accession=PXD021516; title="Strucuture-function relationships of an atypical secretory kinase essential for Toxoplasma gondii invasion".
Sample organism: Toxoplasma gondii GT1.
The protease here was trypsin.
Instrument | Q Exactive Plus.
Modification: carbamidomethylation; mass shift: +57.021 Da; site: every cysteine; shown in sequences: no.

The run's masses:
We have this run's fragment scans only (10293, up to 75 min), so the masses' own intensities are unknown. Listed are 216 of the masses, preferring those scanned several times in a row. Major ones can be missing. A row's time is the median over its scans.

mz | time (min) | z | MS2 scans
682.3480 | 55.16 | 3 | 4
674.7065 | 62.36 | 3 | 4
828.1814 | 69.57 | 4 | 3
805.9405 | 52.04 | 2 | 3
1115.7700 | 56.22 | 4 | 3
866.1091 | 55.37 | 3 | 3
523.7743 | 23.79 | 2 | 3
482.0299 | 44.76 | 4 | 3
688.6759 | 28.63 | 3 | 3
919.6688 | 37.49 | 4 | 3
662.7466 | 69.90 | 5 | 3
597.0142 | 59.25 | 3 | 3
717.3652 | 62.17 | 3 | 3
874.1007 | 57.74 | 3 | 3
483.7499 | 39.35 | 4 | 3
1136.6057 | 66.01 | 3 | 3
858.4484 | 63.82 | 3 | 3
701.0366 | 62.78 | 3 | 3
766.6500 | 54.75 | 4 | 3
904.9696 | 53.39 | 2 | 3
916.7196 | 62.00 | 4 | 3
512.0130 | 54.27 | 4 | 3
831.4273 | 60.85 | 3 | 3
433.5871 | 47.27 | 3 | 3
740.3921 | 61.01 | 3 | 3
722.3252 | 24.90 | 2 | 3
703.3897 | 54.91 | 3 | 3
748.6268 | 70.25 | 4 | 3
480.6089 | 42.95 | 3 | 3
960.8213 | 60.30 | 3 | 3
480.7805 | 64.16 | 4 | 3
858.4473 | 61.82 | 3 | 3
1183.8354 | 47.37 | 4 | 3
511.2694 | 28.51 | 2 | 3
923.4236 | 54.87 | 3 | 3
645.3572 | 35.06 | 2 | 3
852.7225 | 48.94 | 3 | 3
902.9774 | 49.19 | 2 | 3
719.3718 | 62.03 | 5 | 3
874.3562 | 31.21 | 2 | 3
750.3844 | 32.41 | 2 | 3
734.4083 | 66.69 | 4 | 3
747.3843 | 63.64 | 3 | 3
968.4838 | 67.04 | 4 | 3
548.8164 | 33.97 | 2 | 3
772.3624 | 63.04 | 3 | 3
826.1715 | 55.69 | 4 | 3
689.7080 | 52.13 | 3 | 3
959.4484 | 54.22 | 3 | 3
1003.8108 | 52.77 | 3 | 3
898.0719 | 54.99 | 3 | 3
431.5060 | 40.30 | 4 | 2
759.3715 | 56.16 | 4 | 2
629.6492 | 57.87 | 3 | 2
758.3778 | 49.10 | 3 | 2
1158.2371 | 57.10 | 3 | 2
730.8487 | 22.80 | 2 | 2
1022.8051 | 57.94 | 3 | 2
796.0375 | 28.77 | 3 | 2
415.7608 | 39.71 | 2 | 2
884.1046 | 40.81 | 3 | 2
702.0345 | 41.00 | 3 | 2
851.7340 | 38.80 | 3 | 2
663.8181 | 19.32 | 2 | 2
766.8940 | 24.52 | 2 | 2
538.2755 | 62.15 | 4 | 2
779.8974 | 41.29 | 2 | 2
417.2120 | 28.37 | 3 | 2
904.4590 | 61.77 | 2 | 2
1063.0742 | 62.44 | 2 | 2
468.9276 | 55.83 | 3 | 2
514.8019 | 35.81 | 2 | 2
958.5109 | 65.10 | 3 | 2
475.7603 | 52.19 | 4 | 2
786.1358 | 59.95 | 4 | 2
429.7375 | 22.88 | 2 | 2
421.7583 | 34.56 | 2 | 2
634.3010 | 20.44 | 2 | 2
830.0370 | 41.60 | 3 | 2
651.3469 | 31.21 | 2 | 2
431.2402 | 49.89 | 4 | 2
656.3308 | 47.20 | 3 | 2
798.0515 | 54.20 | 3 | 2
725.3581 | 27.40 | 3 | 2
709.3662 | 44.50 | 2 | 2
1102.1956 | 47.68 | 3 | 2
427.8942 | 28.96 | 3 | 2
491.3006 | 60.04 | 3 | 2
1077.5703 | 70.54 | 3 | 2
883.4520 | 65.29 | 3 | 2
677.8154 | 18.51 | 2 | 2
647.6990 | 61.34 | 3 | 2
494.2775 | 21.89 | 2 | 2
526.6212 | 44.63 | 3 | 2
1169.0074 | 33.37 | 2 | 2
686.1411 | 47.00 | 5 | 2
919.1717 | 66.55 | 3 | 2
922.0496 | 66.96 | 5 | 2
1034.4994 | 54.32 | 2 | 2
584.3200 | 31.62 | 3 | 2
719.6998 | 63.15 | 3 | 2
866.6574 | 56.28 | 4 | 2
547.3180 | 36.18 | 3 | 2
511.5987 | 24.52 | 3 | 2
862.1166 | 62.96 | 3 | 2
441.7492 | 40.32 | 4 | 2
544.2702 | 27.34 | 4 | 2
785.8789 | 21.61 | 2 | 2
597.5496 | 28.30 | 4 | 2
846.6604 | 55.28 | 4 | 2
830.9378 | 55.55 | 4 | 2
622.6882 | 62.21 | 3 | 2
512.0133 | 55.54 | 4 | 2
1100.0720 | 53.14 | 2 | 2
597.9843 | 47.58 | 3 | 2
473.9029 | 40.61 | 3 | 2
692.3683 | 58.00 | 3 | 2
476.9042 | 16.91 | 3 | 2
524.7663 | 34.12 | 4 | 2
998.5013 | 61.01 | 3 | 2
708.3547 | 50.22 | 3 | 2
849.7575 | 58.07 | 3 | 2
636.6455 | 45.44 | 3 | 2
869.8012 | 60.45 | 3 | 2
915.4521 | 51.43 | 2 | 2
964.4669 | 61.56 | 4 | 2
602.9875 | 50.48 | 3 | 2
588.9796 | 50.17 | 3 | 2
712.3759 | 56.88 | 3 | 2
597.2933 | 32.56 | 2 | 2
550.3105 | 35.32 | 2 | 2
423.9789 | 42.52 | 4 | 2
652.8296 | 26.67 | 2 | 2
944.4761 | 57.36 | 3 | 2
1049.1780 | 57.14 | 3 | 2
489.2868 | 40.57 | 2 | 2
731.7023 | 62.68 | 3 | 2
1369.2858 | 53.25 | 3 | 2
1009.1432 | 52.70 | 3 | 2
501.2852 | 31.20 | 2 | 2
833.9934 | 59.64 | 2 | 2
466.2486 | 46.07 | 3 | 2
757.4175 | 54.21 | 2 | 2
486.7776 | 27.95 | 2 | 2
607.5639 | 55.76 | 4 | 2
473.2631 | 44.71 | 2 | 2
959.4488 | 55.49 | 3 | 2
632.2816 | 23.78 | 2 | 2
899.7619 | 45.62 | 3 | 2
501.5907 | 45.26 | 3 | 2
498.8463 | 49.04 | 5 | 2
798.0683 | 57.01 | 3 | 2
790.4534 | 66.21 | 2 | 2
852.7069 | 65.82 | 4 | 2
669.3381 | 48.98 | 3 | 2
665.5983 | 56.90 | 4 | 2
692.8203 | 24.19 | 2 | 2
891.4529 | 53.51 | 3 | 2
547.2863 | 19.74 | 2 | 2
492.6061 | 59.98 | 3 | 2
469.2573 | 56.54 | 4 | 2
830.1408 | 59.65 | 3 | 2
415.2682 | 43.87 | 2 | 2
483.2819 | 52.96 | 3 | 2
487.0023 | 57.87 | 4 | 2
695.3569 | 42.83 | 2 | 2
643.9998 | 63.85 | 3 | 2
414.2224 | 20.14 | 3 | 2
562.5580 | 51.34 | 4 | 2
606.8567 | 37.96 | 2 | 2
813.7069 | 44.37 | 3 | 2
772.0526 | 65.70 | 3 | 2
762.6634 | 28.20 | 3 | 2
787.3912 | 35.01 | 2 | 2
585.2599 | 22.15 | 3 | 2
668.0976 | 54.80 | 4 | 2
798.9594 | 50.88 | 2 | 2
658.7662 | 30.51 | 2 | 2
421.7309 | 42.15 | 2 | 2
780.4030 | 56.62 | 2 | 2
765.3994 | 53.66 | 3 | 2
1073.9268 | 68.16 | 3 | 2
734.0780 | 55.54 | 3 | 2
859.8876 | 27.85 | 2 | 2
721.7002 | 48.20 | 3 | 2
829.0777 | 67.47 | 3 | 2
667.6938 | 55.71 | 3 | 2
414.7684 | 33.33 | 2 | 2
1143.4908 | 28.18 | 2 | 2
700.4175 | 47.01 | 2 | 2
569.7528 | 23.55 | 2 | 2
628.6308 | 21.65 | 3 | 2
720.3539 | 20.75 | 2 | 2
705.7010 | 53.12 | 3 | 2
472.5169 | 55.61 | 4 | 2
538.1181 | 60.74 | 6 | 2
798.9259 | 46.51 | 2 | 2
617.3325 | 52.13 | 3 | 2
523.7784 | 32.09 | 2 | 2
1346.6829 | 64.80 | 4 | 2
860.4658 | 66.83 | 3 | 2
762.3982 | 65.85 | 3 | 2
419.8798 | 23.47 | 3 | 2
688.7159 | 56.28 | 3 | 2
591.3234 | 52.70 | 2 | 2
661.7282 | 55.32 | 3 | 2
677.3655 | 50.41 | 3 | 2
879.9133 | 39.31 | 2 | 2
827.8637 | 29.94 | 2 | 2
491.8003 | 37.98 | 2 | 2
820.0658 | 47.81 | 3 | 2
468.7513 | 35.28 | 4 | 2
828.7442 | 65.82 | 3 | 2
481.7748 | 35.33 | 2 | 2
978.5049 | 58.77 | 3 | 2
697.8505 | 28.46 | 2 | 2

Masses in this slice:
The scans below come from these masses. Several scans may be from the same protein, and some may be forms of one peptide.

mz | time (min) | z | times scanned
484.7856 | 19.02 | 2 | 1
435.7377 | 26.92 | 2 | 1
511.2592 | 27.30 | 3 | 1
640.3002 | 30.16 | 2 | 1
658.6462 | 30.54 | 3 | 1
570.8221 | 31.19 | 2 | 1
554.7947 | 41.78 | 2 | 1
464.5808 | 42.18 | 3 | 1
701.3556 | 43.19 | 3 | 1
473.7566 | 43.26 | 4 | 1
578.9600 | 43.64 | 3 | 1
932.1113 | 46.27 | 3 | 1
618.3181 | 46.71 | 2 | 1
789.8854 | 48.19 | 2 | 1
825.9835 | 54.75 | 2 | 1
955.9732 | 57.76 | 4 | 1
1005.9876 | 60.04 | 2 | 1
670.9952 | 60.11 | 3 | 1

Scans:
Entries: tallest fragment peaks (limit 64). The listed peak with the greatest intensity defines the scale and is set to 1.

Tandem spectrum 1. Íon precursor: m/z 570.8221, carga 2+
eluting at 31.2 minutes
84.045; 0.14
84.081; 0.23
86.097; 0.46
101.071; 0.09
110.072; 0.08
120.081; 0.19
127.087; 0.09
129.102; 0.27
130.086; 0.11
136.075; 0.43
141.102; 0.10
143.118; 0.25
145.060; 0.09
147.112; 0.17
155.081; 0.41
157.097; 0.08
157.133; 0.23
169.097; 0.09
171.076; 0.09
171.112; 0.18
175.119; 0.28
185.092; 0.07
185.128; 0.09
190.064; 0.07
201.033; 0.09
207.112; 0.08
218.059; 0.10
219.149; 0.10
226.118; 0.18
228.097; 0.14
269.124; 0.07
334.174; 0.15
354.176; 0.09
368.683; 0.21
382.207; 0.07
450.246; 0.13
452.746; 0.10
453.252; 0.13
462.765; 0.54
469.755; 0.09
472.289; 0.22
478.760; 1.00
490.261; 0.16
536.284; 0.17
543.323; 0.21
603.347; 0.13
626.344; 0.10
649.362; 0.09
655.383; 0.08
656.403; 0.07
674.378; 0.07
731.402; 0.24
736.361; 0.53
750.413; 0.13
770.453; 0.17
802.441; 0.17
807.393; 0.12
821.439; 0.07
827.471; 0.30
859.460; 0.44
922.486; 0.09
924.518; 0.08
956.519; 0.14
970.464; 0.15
Peak assignments: 147.112 y1 +K | 490.261 y6 | 603.347 y7 +L | 674.378 y8 +A | 731.402 y9 +G | 802.441 y10 +A | 859.460 y11 +G | 956.519 y12 +P | 478.760 y12++ | 185.128 b2 +AI | 129.102 y1-H2O | 130.086 y1-NH3 | 469.755 y12-H2O++ | 157.133 a2 | 226.118 internal-PGA | 354.176 internal-PGAGA | 84.081 immonium K-NH3 | 86.097 immonium L/I
Matches: {"AIPGAGALSGAGAK": "99%"}
Source protein: glutamine--tRNA ligase (TGGT1_217460, S7V1H6)

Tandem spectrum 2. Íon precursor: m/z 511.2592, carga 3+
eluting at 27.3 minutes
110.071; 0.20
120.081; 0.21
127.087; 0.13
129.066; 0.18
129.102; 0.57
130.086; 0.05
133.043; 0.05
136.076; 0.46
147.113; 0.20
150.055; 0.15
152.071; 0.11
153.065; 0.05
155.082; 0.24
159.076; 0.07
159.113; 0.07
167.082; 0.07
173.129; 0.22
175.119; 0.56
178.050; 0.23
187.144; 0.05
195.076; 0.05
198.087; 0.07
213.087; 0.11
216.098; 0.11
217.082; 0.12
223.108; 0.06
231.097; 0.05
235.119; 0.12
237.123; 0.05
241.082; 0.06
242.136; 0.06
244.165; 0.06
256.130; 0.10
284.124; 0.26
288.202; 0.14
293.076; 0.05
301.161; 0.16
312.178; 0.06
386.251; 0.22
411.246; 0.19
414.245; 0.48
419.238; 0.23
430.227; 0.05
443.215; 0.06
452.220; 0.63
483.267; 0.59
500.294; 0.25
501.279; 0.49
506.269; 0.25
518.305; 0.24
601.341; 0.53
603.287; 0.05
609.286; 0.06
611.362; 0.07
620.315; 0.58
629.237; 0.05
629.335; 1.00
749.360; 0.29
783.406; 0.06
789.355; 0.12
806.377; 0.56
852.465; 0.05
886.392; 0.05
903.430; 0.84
Peak assignments: 175.119 y1 +R | 419.238 y3 +PF | 506.269 y4 +S | 620.315 y5 +N | 749.360 y6 +E | 806.377 y7 +G | 903.430 y8 +P | 452.220 y8++ | 301.161 b3 +RGS | 414.245 b4 +I | 501.279 b5 +S | 629.335 b6 +Q | 783.406 b8 +PG | 603.287 y5-NH3 | 789.355 y7-NH3 | 443.215 y8-H2O++ | 483.267 b5-H2O | 242.136 b5-H2O++ | 386.251 a4 | 601.341 a6 | 127.087 internal-PG-CO | 155.082 internal-PG | 198.087 internal-SQ-H2O | 216.098 internal-SQ | 284.124 internal-PGE | 120.081 immonium F
Matches: {"RGSISQPGENSPFR": "99%"}
Source protein: glutamine--tRNA ligase (TGGT1_217460, S7V1H6)

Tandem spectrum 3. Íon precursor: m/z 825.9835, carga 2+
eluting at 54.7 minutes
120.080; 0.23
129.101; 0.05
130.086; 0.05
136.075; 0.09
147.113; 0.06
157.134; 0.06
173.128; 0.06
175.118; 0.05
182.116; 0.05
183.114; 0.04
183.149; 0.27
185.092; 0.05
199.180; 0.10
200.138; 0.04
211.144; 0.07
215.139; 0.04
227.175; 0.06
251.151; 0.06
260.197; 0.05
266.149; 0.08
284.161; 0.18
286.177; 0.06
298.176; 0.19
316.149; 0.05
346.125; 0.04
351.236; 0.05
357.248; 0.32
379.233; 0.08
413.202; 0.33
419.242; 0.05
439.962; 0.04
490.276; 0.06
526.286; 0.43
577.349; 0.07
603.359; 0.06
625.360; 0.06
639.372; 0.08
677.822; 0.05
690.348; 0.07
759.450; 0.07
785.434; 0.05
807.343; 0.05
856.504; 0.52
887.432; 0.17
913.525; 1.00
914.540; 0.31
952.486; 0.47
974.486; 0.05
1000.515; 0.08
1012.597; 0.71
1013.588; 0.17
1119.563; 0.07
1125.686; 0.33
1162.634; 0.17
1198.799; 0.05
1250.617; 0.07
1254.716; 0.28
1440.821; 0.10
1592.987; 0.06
Peak assignments: 175.118 y1 +R | 419.242 y3 +PF | 490.276 y4 +A | 603.359 y5 +L | 759.450 y7 +GV | 856.504 y8 +P | 913.525 y9 +G | 1012.597 y10 +V | 1125.686 y11 +I | 1254.716 y12 +E | 1440.821 y14 +SV | 211.144 b2 +LP | 298.176 b3 +S | 526.286 b5 +VE | 639.372 b6 +I | 379.233 b4-H2O | 183.149 a2 | 185.092 internal-PS | 266.149 internal-PSV-H2O | 284.161 internal-PSV | 316.149 internal-SVE | 413.202 internal-PSVE | 120.080 immonium F
Matches: {"LPSVEIVGPGVLAPFR": "99%"}
Source protein: Transducin beta-like protein TBL1 (TGGT1_309140, S7W7K9)

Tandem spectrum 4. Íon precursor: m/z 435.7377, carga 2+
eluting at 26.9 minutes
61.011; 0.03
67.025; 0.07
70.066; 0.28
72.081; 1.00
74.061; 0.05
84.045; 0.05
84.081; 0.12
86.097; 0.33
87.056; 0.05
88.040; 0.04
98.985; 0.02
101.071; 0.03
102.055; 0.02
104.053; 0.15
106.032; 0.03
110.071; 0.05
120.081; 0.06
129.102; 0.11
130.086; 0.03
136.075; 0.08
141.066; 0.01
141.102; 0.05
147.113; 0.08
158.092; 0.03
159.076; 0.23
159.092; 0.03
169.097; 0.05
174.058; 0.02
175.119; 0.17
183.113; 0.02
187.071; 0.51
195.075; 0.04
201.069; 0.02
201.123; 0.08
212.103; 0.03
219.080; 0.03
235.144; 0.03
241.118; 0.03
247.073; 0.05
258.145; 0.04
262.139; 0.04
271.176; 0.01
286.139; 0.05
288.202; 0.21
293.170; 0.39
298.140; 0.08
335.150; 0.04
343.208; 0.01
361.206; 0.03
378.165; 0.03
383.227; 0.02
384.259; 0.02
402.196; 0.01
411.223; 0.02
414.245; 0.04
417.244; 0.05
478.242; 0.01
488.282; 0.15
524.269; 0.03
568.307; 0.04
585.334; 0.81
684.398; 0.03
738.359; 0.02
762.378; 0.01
Peak assignments: 175.119 y1 +R | 288.202 y2 +I | 417.244 y3 +E | 488.282 y4 +A | 585.334 y5 +P | 293.170 y5++ | 684.398 y6 +V | 187.071 b2 +DA | 286.139 b3 +V | 158.092 y1-NH3 | 271.176 y2-NH3 | 568.307 y5-NH3 | 88.040 a1 | 159.076 a2 | 258.145 a3 | 141.102 internal-PA-CO | 169.097 internal-PA | 298.140 internal-PAE | 411.223 internal-PAEI | 70.066 immonium P | 72.081 immonium V | 84.045 immonium E-H2O | 86.097 immonium L/I | 102.055 immonium E
Matches: {"DAVPAEIR": "99%"}
Source protein: glutamine--tRNA ligase (TGGT1_217460, S7V1H6)

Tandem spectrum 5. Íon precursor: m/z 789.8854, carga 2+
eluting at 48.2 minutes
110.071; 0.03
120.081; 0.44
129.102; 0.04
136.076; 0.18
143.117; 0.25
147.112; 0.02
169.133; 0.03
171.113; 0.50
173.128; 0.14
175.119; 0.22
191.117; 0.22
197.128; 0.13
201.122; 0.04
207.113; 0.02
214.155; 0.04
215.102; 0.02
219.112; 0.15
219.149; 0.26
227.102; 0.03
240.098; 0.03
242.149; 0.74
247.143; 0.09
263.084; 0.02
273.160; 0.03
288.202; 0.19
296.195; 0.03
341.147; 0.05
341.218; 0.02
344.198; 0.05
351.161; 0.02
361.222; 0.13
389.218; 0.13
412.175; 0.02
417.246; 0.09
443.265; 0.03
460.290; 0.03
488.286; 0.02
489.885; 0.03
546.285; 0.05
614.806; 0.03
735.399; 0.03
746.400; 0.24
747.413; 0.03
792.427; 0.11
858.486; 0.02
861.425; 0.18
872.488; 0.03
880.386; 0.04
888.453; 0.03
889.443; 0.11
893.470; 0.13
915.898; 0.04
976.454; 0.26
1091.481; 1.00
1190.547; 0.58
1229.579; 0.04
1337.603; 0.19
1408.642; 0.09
Peak assignments: 175.119 y1 +R | 288.202 y2 +I | 417.246 y3 +E | 546.285 y4 +E | 746.400 y6 +SL | 861.425 y7 +D | 976.454 y8 +D | 1091.481 y9 +D | 1190.547 y10 +V | 1337.603 y11 +F | 1408.642 y12 +A | 171.113 b2 +GL | 242.149 b3 +A | 389.218 b4 +F | 488.286 b5 +V | 143.117 a2 | 214.155 a3 | 361.222 a4 | 460.290 a5 | 173.128 internal-SL-CO | 191.117 internal-AF-CO | 201.122 internal-SL | 215.102 internal-VD | 219.112 internal-AF | 219.149 internal-FV-CO | 247.143 internal-FV | 120.081 immonium F
Matches: {"GLAFVDDDSLEEIR": "99%"}
Source protein: glutamine--tRNA ligase (TGGT1_217460, S7V1H6)

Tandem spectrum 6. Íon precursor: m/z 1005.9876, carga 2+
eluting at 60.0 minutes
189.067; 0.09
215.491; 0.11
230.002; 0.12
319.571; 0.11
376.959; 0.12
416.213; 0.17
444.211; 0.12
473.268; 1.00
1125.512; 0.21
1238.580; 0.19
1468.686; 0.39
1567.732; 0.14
Peak assignments: 473.268 y4 | 1125.512 y9 | 1468.686 y12 +TEL | 444.211 b5 | 416.213 a5
Matches: {"DASGLVTELLCTYDPQTK": "60%", "something unlisted": "40%"}
Source protein: glutamine--tRNA ligase (TGGT1_217460, S7V1H6), if the peptide is right

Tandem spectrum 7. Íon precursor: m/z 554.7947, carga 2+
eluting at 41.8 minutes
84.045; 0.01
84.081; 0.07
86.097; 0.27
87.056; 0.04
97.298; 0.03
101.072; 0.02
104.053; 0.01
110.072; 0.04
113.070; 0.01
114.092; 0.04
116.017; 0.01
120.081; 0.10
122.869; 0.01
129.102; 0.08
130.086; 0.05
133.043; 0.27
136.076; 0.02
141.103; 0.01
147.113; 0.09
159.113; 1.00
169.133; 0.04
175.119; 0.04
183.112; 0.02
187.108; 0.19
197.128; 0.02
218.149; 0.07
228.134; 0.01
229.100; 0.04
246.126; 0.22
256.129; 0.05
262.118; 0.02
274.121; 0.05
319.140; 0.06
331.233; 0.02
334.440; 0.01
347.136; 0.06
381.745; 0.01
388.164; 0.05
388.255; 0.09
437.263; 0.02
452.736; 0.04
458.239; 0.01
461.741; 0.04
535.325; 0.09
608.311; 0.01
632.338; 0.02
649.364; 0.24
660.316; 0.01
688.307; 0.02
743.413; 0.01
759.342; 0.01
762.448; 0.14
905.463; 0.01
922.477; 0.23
Peak assignments: 147.113 y1 +K | 218.149 y2 +A | 331.233 y3 +L | 388.255 y4 +G | 535.325 y5 +F | 649.364 y6 +N | 762.448 y7 +L | 922.477 y8 +C | 461.741 y8++ | 187.108 b2 +SV | 347.136 b3 +C | 129.102 y1-H2O | 130.086 y1-NH3 | 632.338 y6-NH3 | 905.463 y8-NH3 | 159.113 a2 | 319.140 a3 | 228.134 internal-LN | 246.126 internal-CL-CO | 262.118 internal-NF | 274.121 internal-CL | 388.164 internal-CLN | 84.081 immonium K-NH3 | 86.097 immonium L/I | 87.056 immonium N | 120.081 immonium F | 133.043 immonium C(cam)
Matches: {"SVCLNFGLAK": "99%"}
Source protein: glutamine--tRNA ligase (TGGT1_217460, S7V1H6)

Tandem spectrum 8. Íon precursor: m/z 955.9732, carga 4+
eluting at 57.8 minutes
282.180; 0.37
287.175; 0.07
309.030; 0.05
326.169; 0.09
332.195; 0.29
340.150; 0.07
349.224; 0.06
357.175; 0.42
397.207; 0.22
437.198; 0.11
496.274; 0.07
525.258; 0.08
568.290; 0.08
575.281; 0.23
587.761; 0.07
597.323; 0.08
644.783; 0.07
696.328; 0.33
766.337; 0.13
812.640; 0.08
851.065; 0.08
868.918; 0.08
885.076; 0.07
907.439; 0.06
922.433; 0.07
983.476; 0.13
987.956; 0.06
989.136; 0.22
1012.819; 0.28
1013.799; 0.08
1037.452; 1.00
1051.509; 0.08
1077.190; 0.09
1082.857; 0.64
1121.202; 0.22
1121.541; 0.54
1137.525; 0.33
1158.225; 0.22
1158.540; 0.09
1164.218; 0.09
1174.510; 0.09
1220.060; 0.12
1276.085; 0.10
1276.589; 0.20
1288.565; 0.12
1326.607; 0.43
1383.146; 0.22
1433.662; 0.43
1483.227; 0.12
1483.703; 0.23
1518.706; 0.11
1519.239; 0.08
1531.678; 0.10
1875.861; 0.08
Peak assignments: 696.328 y6 | 1037.452 y9 +PED | 1174.510 y10 +H | 587.761 y10++ | 1288.565 y11 +N | 644.783 y11++ | 1531.678 y14 +TAA | 766.337 y14++ | 1051.509 y19++ | 1137.525 y21++ +GD | 1276.085 y23++ +NY | 851.065 y23+++ | 1326.607 y24++ +T | 1383.146 y25++ +I | 922.433 y25+++ | 1433.662 y26++ +T | 1483.227 y27++ +V | 989.136 y27+++ | 1518.706 y28++ +A | 1012.819 y28+++ | 1082.857 y30+++ +PI | 1121.202 y31+++ +D | 332.195 b3 +FAI | 575.281 b5 +QD | 340.150 y6-NH3++ | 282.180 internal-PIA | 326.169 internal-DPI | 357.175 internal-IQD | 397.207 internal-DPIA | 1121.541 y31+++ M+1 | 1276.589 y23++ M+1
Matches: {"FAIQDPIAVTITNYGDKVETITAANHPEDESFGTR": "90%"}
Source protein: glutamine--tRNA ligase (TGGT1_217460, S7V1H6)

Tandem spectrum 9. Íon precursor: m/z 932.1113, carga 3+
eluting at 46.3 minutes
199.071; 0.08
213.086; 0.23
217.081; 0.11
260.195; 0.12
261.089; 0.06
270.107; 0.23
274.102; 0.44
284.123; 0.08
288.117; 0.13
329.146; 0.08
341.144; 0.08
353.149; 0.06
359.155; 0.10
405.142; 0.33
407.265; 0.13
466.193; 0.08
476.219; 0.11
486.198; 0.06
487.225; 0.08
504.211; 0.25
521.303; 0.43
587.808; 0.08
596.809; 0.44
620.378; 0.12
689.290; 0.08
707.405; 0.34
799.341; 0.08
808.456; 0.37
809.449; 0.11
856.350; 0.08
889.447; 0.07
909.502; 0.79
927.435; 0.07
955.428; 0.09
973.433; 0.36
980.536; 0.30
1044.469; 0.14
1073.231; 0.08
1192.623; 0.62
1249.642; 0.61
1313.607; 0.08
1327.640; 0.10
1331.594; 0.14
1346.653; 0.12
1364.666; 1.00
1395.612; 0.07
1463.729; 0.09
Peak assignments: 260.195 y2 +LK | 407.265 y3 +F | 521.303 y4 +N | 620.378 y5 +V | 707.405 y6 +S | 808.456 y7 +T | 909.502 y8 +T | 980.536 y9 +A | 1192.623 y11 +PD | 596.809 y11++ | 1249.642 y12 +G | 1364.666 y13 +D | 1463.729 y14 +V | 274.102 b3 +SGE | 405.142 b4 +M | 504.211 b5 +V | 689.290 b7 +GQ | 973.433 b11 | 1044.469 b12 +A | 1331.594 b15 +SEA | 587.808 y11-H2O++ | 1346.653 y13-H2O | 486.198 b5-H2O | 799.341 b9-H2O | 856.350 b10-H2O | 955.428 b11-H2O | 476.219 a5 | 199.071 internal-SE-H2O | 213.086 internal-PD | 217.081 internal-SE | 261.089 internal-EM | 270.107 internal-DGP | 284.123 internal-PDA | 288.117 internal-ASE | 341.144 internal-GPDA | 359.155 internal-ASEA
Matches: {"SGEMVGQGAGVASEAVDGPDATTSVNFLK": "99%"}
Source protein: glutamine--tRNA ligase (TGGT1_217460, S7V1H6)

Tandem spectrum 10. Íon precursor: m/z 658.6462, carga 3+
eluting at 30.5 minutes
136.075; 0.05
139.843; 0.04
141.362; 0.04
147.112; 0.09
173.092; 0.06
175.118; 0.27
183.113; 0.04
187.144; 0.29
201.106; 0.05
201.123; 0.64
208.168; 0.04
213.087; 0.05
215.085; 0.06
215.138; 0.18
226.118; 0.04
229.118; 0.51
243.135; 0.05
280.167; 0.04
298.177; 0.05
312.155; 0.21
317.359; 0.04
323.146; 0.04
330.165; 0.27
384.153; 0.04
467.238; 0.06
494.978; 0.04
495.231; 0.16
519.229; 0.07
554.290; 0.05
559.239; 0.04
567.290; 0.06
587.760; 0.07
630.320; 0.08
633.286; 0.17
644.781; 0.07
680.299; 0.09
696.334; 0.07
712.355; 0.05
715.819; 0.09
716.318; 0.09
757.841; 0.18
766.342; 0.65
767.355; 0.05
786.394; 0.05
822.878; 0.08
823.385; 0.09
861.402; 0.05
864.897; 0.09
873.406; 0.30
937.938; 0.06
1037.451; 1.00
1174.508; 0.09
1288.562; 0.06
Against scan 8, the neutral mass is about 1846.95 Da lighter. Recurring here: that scan's y6, y9, y10, y10++, y11, y11++ and y14++.
Peak assignments: 175.118 y1 +R | 567.290 y5 | 696.334 y6 +E | 1037.451 y9 +PED | 519.229 y9++ | 1174.508 y10 +H | 587.760 y10++ | 1288.562 y11 +N | 644.781 y11++ | 680.299 y12++ +A | 715.819 y13++ +A | 766.342 y14++ +T | 822.878 y15++ +I | 873.406 y16++ +T | 937.938 y17++ +E | 229.118 b2 +VE | 330.165 b3 +T | 864.897 y16-NH3++ | 312.155 b3-H2O | 201.123 a2 | 173.092 internal-TA | 187.144 internal-TI-CO | 215.138 internal-TI | 323.146 internal-ANH | 716.318 y13++ M+1 | 823.385 y15++ M+1
Matches: {"VETITAANHPEDESFGTR": "99%"}
Source protein: glutamine--tRNA ligase (TGGT1_217460, S7V1H6)

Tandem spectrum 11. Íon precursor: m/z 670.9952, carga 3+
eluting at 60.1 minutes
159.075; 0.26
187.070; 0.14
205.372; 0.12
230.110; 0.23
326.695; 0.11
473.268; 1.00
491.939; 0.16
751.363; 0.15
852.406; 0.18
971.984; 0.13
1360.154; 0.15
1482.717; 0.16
Peak assignments: 473.268 y4 | 751.363 y6 +YD | 852.406 y7 +T | 187.070 b2 +DA | 159.075 a2
Matches: {"DASGLVTELLCTYDPQTK": "60%", "something unlisted": "40%"}
Source protein: glutamine--tRNA ligase (TGGT1_217460, S7V1H6), if the peptide is right

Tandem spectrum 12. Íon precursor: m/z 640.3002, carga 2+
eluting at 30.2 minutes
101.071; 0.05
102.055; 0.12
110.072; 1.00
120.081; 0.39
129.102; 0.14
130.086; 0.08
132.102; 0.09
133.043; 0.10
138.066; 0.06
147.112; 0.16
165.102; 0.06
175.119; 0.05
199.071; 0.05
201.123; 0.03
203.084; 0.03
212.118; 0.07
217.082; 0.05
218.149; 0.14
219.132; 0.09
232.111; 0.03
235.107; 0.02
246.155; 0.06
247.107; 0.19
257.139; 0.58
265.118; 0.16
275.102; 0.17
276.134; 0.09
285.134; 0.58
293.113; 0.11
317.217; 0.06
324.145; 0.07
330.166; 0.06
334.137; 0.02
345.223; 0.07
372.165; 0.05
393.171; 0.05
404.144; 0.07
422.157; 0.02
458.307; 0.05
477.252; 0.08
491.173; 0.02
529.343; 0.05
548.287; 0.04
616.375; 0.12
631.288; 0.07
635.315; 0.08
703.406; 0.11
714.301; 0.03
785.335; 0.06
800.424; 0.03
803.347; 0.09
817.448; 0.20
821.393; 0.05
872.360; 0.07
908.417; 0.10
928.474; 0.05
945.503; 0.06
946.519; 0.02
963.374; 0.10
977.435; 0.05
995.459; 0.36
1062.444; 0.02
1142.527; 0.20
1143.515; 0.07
Peak assignments: 147.112 y1 +K | 218.149 y2 +A | 317.217 y3 +V | 477.252 y4 +C | 548.287 y5 +A | 635.315 y6 +S | 821.393 y7 +W | 995.459 y9 +SS | 1142.527 y10 +F | 285.134 b2 +HF | 372.165 b3 +S | 803.347 b7 | 963.374 b8 +C | 1062.444 b9 +V | 129.102 y1-H2O | 130.086 y1-NH3 | 201.123 y2-NH3 | 714.301 b6-H2O | 785.335 b7-H2O | 393.171 b7-H2O++ | 257.139 a2 | 631.288 precursor-H2O++ | 235.107 internal-FS | 110.072 immonium H | 120.081 immonium F | 133.043 immonium C(cam)
Matches: {"HFSSWSACVAK": "99%"}
Source protein: glutamine--tRNA ligase (TGGT1_217460, S7V1H6)
Likely interfering peptide: ADFQNSSAIVAR/2 at m/z 639.83, with 175.119 y1 | 246.155 y2 | 334.137 b3 | 345.223 y3 | 458.307 y4 | 529.343 y5 | 616.375 y6 | 703.406 y7 | 817.448 y8 | 945.503 y9

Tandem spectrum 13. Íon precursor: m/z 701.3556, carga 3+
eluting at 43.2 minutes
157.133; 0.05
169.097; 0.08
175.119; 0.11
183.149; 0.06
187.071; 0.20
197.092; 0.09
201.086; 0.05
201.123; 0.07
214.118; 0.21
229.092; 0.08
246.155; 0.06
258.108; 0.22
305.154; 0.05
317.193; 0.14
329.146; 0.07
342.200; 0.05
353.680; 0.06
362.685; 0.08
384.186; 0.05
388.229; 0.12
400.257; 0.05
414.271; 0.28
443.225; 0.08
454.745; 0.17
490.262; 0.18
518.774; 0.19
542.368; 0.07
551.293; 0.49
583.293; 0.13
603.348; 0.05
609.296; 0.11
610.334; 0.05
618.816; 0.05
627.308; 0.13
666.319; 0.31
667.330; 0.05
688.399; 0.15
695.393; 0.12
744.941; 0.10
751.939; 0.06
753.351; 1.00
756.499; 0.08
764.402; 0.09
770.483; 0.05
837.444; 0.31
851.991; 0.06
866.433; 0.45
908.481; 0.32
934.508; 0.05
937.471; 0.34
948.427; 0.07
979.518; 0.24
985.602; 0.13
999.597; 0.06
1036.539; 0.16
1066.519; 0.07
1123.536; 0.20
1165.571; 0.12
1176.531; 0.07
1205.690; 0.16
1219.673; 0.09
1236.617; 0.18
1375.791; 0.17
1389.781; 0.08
Peak assignments: 175.119 y1 +R | 246.155 y2 +A | 317.193 y3 +A | 388.229 y4 +A | 551.293 y5 +Y | 666.319 y6 +D | 753.351 y7 +S | 866.433 y8 +L | 937.471 y9 +A | 1066.519 y10 +E | 1123.536 y11 +G | 443.225 b4 | 627.308 b6 +PS | 362.685 b7++ +P | 837.444 b8 +I | 908.481 b9 +A | 454.745 b9++ | 979.518 b10 +A | 490.262 b10++ | 1036.539 b11 +G | 518.774 b11++ | 583.293 b12++ +E | 1236.617 b13 +A | 618.816 b13++ | 169.097 b2-NH3 | 609.296 b6-H2O | 305.154 b6-H2O++ | 353.680 b7-H2O++ | 187.071 internal-GE | 201.086 internal-EA | 201.123 internal-LS | 214.118 internal-AAA | 258.108 internal-EQ | 329.146 internal-AAGE
Matches: {"KGEQPSPIAAGEALSDYAAAR": "99%"}
Source protein: glutamine--tRNA ligase (TGGT1_217460, S7V1H6)

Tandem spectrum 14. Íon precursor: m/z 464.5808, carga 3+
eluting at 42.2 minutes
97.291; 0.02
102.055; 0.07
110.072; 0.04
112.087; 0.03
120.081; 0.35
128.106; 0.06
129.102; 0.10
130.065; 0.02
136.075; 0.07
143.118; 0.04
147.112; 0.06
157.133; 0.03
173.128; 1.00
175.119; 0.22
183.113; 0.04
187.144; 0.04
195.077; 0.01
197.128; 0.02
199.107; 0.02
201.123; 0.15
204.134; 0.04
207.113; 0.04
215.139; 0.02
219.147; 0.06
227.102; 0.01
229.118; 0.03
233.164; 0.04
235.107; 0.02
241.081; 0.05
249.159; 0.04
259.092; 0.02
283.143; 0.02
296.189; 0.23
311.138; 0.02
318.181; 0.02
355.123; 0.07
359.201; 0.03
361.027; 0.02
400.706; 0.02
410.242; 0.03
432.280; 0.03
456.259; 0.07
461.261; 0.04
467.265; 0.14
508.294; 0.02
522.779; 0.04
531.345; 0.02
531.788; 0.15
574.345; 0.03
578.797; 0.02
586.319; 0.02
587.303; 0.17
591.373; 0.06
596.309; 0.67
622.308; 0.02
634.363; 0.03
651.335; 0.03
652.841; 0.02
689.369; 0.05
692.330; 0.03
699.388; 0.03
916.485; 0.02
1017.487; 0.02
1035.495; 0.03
Peak assignments: 175.119 y1 +R | 591.373 y4 +LFR | 296.189 y4++ | 410.242 y6++ +LD | 467.265 y7++ +N | 531.788 y8++ +E | 596.309 y9++ +E | 201.123 b2 +SI | 461.261 y3-NH3 | 574.345 y4-NH3 | 689.369 y5-NH3 | 522.779 y8-H2O++ | 587.303 y9-H2O++ | 183.113 b2-H2O | 173.128 a2 | 229.118 internal-LD | 241.081 internal-EE-H2O | 259.092 internal-EE | 102.055 immonium E | 112.087 immonium R-NH3 | 120.081 immonium F
Matches: {"SIEENLDLFRR": "99%"}
Source protein: glutamine--tRNA ligase (TGGT1_217460, S7V1H6)

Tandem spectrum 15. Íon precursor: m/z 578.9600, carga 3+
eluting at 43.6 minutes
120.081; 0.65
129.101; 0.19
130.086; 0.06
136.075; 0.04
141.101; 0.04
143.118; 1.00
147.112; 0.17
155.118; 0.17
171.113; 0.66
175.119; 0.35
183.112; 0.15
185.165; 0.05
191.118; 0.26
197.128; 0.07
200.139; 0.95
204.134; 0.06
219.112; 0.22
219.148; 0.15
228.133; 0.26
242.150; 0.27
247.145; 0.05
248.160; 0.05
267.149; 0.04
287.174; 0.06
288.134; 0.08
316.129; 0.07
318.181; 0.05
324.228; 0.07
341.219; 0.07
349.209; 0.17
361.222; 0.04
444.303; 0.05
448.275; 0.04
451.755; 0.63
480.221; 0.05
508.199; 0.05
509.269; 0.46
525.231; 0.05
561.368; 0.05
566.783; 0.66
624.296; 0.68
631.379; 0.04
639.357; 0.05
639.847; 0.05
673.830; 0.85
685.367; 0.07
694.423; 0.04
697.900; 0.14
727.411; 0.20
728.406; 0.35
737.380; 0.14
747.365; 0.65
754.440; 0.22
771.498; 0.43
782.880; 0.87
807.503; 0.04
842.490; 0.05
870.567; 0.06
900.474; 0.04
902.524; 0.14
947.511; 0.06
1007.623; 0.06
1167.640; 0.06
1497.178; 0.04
Against scan 5, the neutral mass is about 156.10 Da heavier. Recurring here: scan 5's b2, b3 and y1. Moved by the same mass: that scan's y2 to 444.303 (y3 here).
Peak assignments: 175.119 y1 +R | 444.303 y3 +IR | 287.174 y4++ +E | 451.755 y7++ +SLE | 509.269 y8++ +D | 566.783 y9++ +D | 624.296 y10++ +D | 673.830 y11++ +V | 747.365 y12++ +F | 782.880 y13++ +A | 171.113 b2 +GL | 242.150 b3 +A | 685.367 y5-NH3 | 143.118 a2 | 191.118 internal-AF-CO | 219.112 internal-AF | 219.148 internal-FV-CO | 247.145 internal-FV | 318.181 internal-AFV | 120.081 immonium F
Matches: {"GLAFVDDDSLEEIRR": "99%"}
Source protein: glutamine--tRNA ligase (TGGT1_217460, S7V1H6)
Likely interfering peptide: NILVQCHVPLLVTTK/3 at m/z 579.00, with 147.112 y1 | 228.133 b2 | 248.160 y2 | 341.219 b3 | 349.209 y3 | 448.275 y4 | 771.498 y7 | 870.567 y8 | 1007.623 y9

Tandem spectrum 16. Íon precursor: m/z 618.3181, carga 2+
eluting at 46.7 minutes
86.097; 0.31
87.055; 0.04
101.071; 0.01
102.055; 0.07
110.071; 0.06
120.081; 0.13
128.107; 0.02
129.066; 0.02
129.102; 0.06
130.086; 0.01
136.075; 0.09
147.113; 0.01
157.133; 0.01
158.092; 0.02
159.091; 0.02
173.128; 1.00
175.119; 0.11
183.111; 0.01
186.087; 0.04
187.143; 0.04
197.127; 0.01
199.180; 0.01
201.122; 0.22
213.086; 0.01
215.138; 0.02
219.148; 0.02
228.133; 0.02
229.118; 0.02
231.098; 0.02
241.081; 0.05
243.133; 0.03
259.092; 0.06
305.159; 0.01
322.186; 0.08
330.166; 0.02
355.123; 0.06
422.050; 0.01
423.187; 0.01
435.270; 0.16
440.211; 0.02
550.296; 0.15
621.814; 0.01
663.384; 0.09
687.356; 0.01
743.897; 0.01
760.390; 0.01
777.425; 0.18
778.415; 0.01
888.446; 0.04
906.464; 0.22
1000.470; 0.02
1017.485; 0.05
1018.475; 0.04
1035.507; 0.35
Against scan 14, the neutral mass is about 156.10 Da lighter. The peaks in common include that scan's b2 and y1. Shifted by that mass: scan 14's y4 to 435.270 (y3 here).
Peak assignments: 175.119 y1 +R | 322.186 y2 +F | 435.270 y3 +L | 550.296 y4 +D | 663.384 y5 +L | 777.425 y6 +N | 906.464 y7 +E | 1035.507 y8 +E | 201.122 b2 +SI | 330.166 b3 +E | 158.092 y1-NH3 | 305.159 y2-NH3 | 760.390 y6-NH3 | 888.446 y7-H2O | 1017.485 y8-H2O | 1018.475 y8-NH3 | 183.111 b2-H2O | 173.128 a2 | 215.138 internal-IE-CO | 228.133 internal-NL | 229.118 internal-LD | 231.098 internal-EE-CO | 241.081 internal-EE-H2O | 243.133 internal-IE | 259.092 internal-EE | 86.097 immonium L/I | 87.055 immonium N | 102.055 immonium E | 120.081 immonium F
Matches: {"SIEENLDLFR": "99%"}
Source protein: glutamine--tRNA ligase (TGGT1_217460, S7V1H6)

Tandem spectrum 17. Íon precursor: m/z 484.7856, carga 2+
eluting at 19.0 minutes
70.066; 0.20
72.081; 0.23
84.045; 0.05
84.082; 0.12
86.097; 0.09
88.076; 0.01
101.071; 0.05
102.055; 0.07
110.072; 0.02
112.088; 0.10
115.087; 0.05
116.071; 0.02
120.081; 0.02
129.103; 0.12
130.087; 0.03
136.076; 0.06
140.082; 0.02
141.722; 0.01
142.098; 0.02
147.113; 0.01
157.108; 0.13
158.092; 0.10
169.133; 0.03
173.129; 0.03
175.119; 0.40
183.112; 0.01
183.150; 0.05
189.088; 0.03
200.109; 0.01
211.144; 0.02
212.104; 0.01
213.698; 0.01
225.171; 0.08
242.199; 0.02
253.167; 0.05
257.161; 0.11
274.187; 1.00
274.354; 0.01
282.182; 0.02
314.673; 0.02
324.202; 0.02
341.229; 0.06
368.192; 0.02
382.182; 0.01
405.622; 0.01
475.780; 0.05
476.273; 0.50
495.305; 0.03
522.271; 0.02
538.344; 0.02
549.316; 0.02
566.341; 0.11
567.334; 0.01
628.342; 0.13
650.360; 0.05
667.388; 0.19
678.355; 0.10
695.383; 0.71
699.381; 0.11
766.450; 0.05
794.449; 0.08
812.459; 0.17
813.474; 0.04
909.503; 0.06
Peak assignments: 175.119 y1 +R | 274.187 y2 +V | 628.342 y6 | 314.673 y6++ | 699.381 y7 +A | 812.459 y8 +L | 341.229 b3 +RLA | 495.305 b5 +PG | 566.341 b6 +A | 695.383 b7 +E | 794.449 b8 +V | 157.108 y1-H2O | 158.092 y1-NH3 | 257.161 y2-NH3 | 253.167 b2-NH3 | 324.202 b3-NH3 | 549.316 b6-NH3 | 678.355 b7-NH3 | 242.199 a2 | 538.344 a6 | 667.388 a7 | 475.780 precursor-H2O++ | 476.273 precursor-NH3++ | 282.182 internal-LAP | 70.066 immonium P | 72.081 immonium V | 84.045 immonium E-H2O | 86.097 immonium L/I | 102.055 immonium E | 112.088 immonium R-NH3
Matches: {"RLAPGAEVR": "99%"}
Source protein: glutamine--tRNA ligase (TGGT1_217460, S7V1H6)

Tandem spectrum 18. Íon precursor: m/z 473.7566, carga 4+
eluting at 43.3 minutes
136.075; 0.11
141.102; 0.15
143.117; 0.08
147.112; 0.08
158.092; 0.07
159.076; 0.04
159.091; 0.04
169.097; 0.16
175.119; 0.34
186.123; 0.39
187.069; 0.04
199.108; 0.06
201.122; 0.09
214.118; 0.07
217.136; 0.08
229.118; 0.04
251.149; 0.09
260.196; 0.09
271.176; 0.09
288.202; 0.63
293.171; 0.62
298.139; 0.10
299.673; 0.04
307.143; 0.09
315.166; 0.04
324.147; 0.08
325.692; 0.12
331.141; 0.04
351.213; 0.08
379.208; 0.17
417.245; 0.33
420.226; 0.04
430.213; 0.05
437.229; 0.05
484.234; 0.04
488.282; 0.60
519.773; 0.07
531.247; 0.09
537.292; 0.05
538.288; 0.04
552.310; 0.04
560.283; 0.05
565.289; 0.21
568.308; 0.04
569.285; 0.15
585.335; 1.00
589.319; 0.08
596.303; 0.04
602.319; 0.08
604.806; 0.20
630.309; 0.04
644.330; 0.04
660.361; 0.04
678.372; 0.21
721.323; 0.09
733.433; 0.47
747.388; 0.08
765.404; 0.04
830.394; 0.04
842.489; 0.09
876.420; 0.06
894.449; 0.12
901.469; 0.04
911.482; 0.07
Against scan 4, the neutral mass is about 1021.54 Da heavier. The peaks in common include scan 4's y1, y2, y3, y4, y5 and y5++.
Peak assignments: 175.119 y1 +R | 288.202 y2 +I | 417.245 y3 +E | 488.282 y4 +A | 585.335 y5 +P | 293.171 y5++ | 379.208 b4 | 565.289 b5 +W | 678.372 b6 +L | 765.404 b7 +S | 894.449 b8 +E | 569.285 b10++ +KD | 604.806 b11++ +A | 158.092 y1-NH3 | 271.176 y2-NH3 | 568.308 y5-NH3 | 660.361 b6-H2O | 747.388 b7-H2O | 560.283 b10-H2O++ | 351.213 a4 | 537.292 a5 | 141.102 internal-PA-CO | 169.097 internal-PA | 201.122 internal-LS | 251.149 internal-IH | 298.139 internal-PAE | 315.166 internal-KDA | 324.147 internal-HW | 437.229 internal-IHW | 159.091 immonium W
Matches: {"GAIHWLSEKDAVPAEIR": "99%"}
Source protein: glutamine--tRNA ligase (TGGT1_217460, S7V1H6)

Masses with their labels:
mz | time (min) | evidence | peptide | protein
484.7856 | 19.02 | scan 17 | RLAPGAEVR | glutamine--tRNA ligase (S7V1H6)
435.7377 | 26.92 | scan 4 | DAVPAEIR | glutamine--tRNA ligase (S7V1H6)
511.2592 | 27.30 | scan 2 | RGSISQPGENSPFR | glutamine--tRNA ligase (S7V1H6)
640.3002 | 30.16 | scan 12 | HFSSWSACVAK | glutamine--tRNA ligase (S7V1H6)
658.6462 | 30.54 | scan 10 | VETITAANHPEDESFGTR | glutamine--tRNA ligase (S7V1H6)
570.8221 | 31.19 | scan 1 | AIPGAGALSGAGAK | glutamine--tRNA ligase (S7V1H6)
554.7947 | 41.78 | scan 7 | SVCLNFGLAK | glutamine--tRNA ligase (S7V1H6)
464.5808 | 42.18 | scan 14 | SIEENLDLFRR | glutamine--tRNA ligase (S7V1H6)
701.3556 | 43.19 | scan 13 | KGEQPSPIAAGEALSDYAAAR | glutamine--tRNA ligase (S7V1H6)
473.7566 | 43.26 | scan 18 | GAIHWLSEKDAVPAEIR | glutamine--tRNA ligase (S7V1H6)
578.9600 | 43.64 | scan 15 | GLAFVDDDSLEEIRR | glutamine--tRNA ligase (S7V1H6)
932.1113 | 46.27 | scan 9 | SGEMVGQGAGVASEAVDGPDATTSVNFLK | glutamine--tRNA ligase (S7V1H6)
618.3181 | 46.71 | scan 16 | SIEENLDLFR | glutamine--tRNA ligase (S7V1H6)
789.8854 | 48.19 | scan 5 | GLAFVDDDSLEEIR | glutamine--tRNA ligase (S7V1H6)
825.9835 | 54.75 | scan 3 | LPSVEIVGPGVLAPFR | Transducin beta-like protein TBL1 (S7W7K9)
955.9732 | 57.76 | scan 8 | FAIQDPIAVTITNYGDKVETITAANHPEDESFGTR | glutamine--tRNA ligase (S7V1H6)
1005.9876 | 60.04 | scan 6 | DASGLVTELLCTYDPQTK (uncertain) | glutamine--tRNA ligase (S7V1H6), if the peptide is right
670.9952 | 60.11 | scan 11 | DASGLVTELLCTYDPQTK (uncertain) | glutamine--tRNA ligase (S7V1H6), if the peptide is right

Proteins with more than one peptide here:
- Scans 1, 2, 4, 5, 7, 8, 9, 10, 12, 13, 14, 15, 16, 17 and 18: 15 peptides of glutamine--tRNA ligase (TGGT1_217460, S7V1H6). These scans cover residues 65-85, 198-222, 231-259, 293-302, 364-378, 380-393, 396-406, 589-623, 648-656 and 701-717 of its 860 residues. Scans 6 and 11 may belong here too.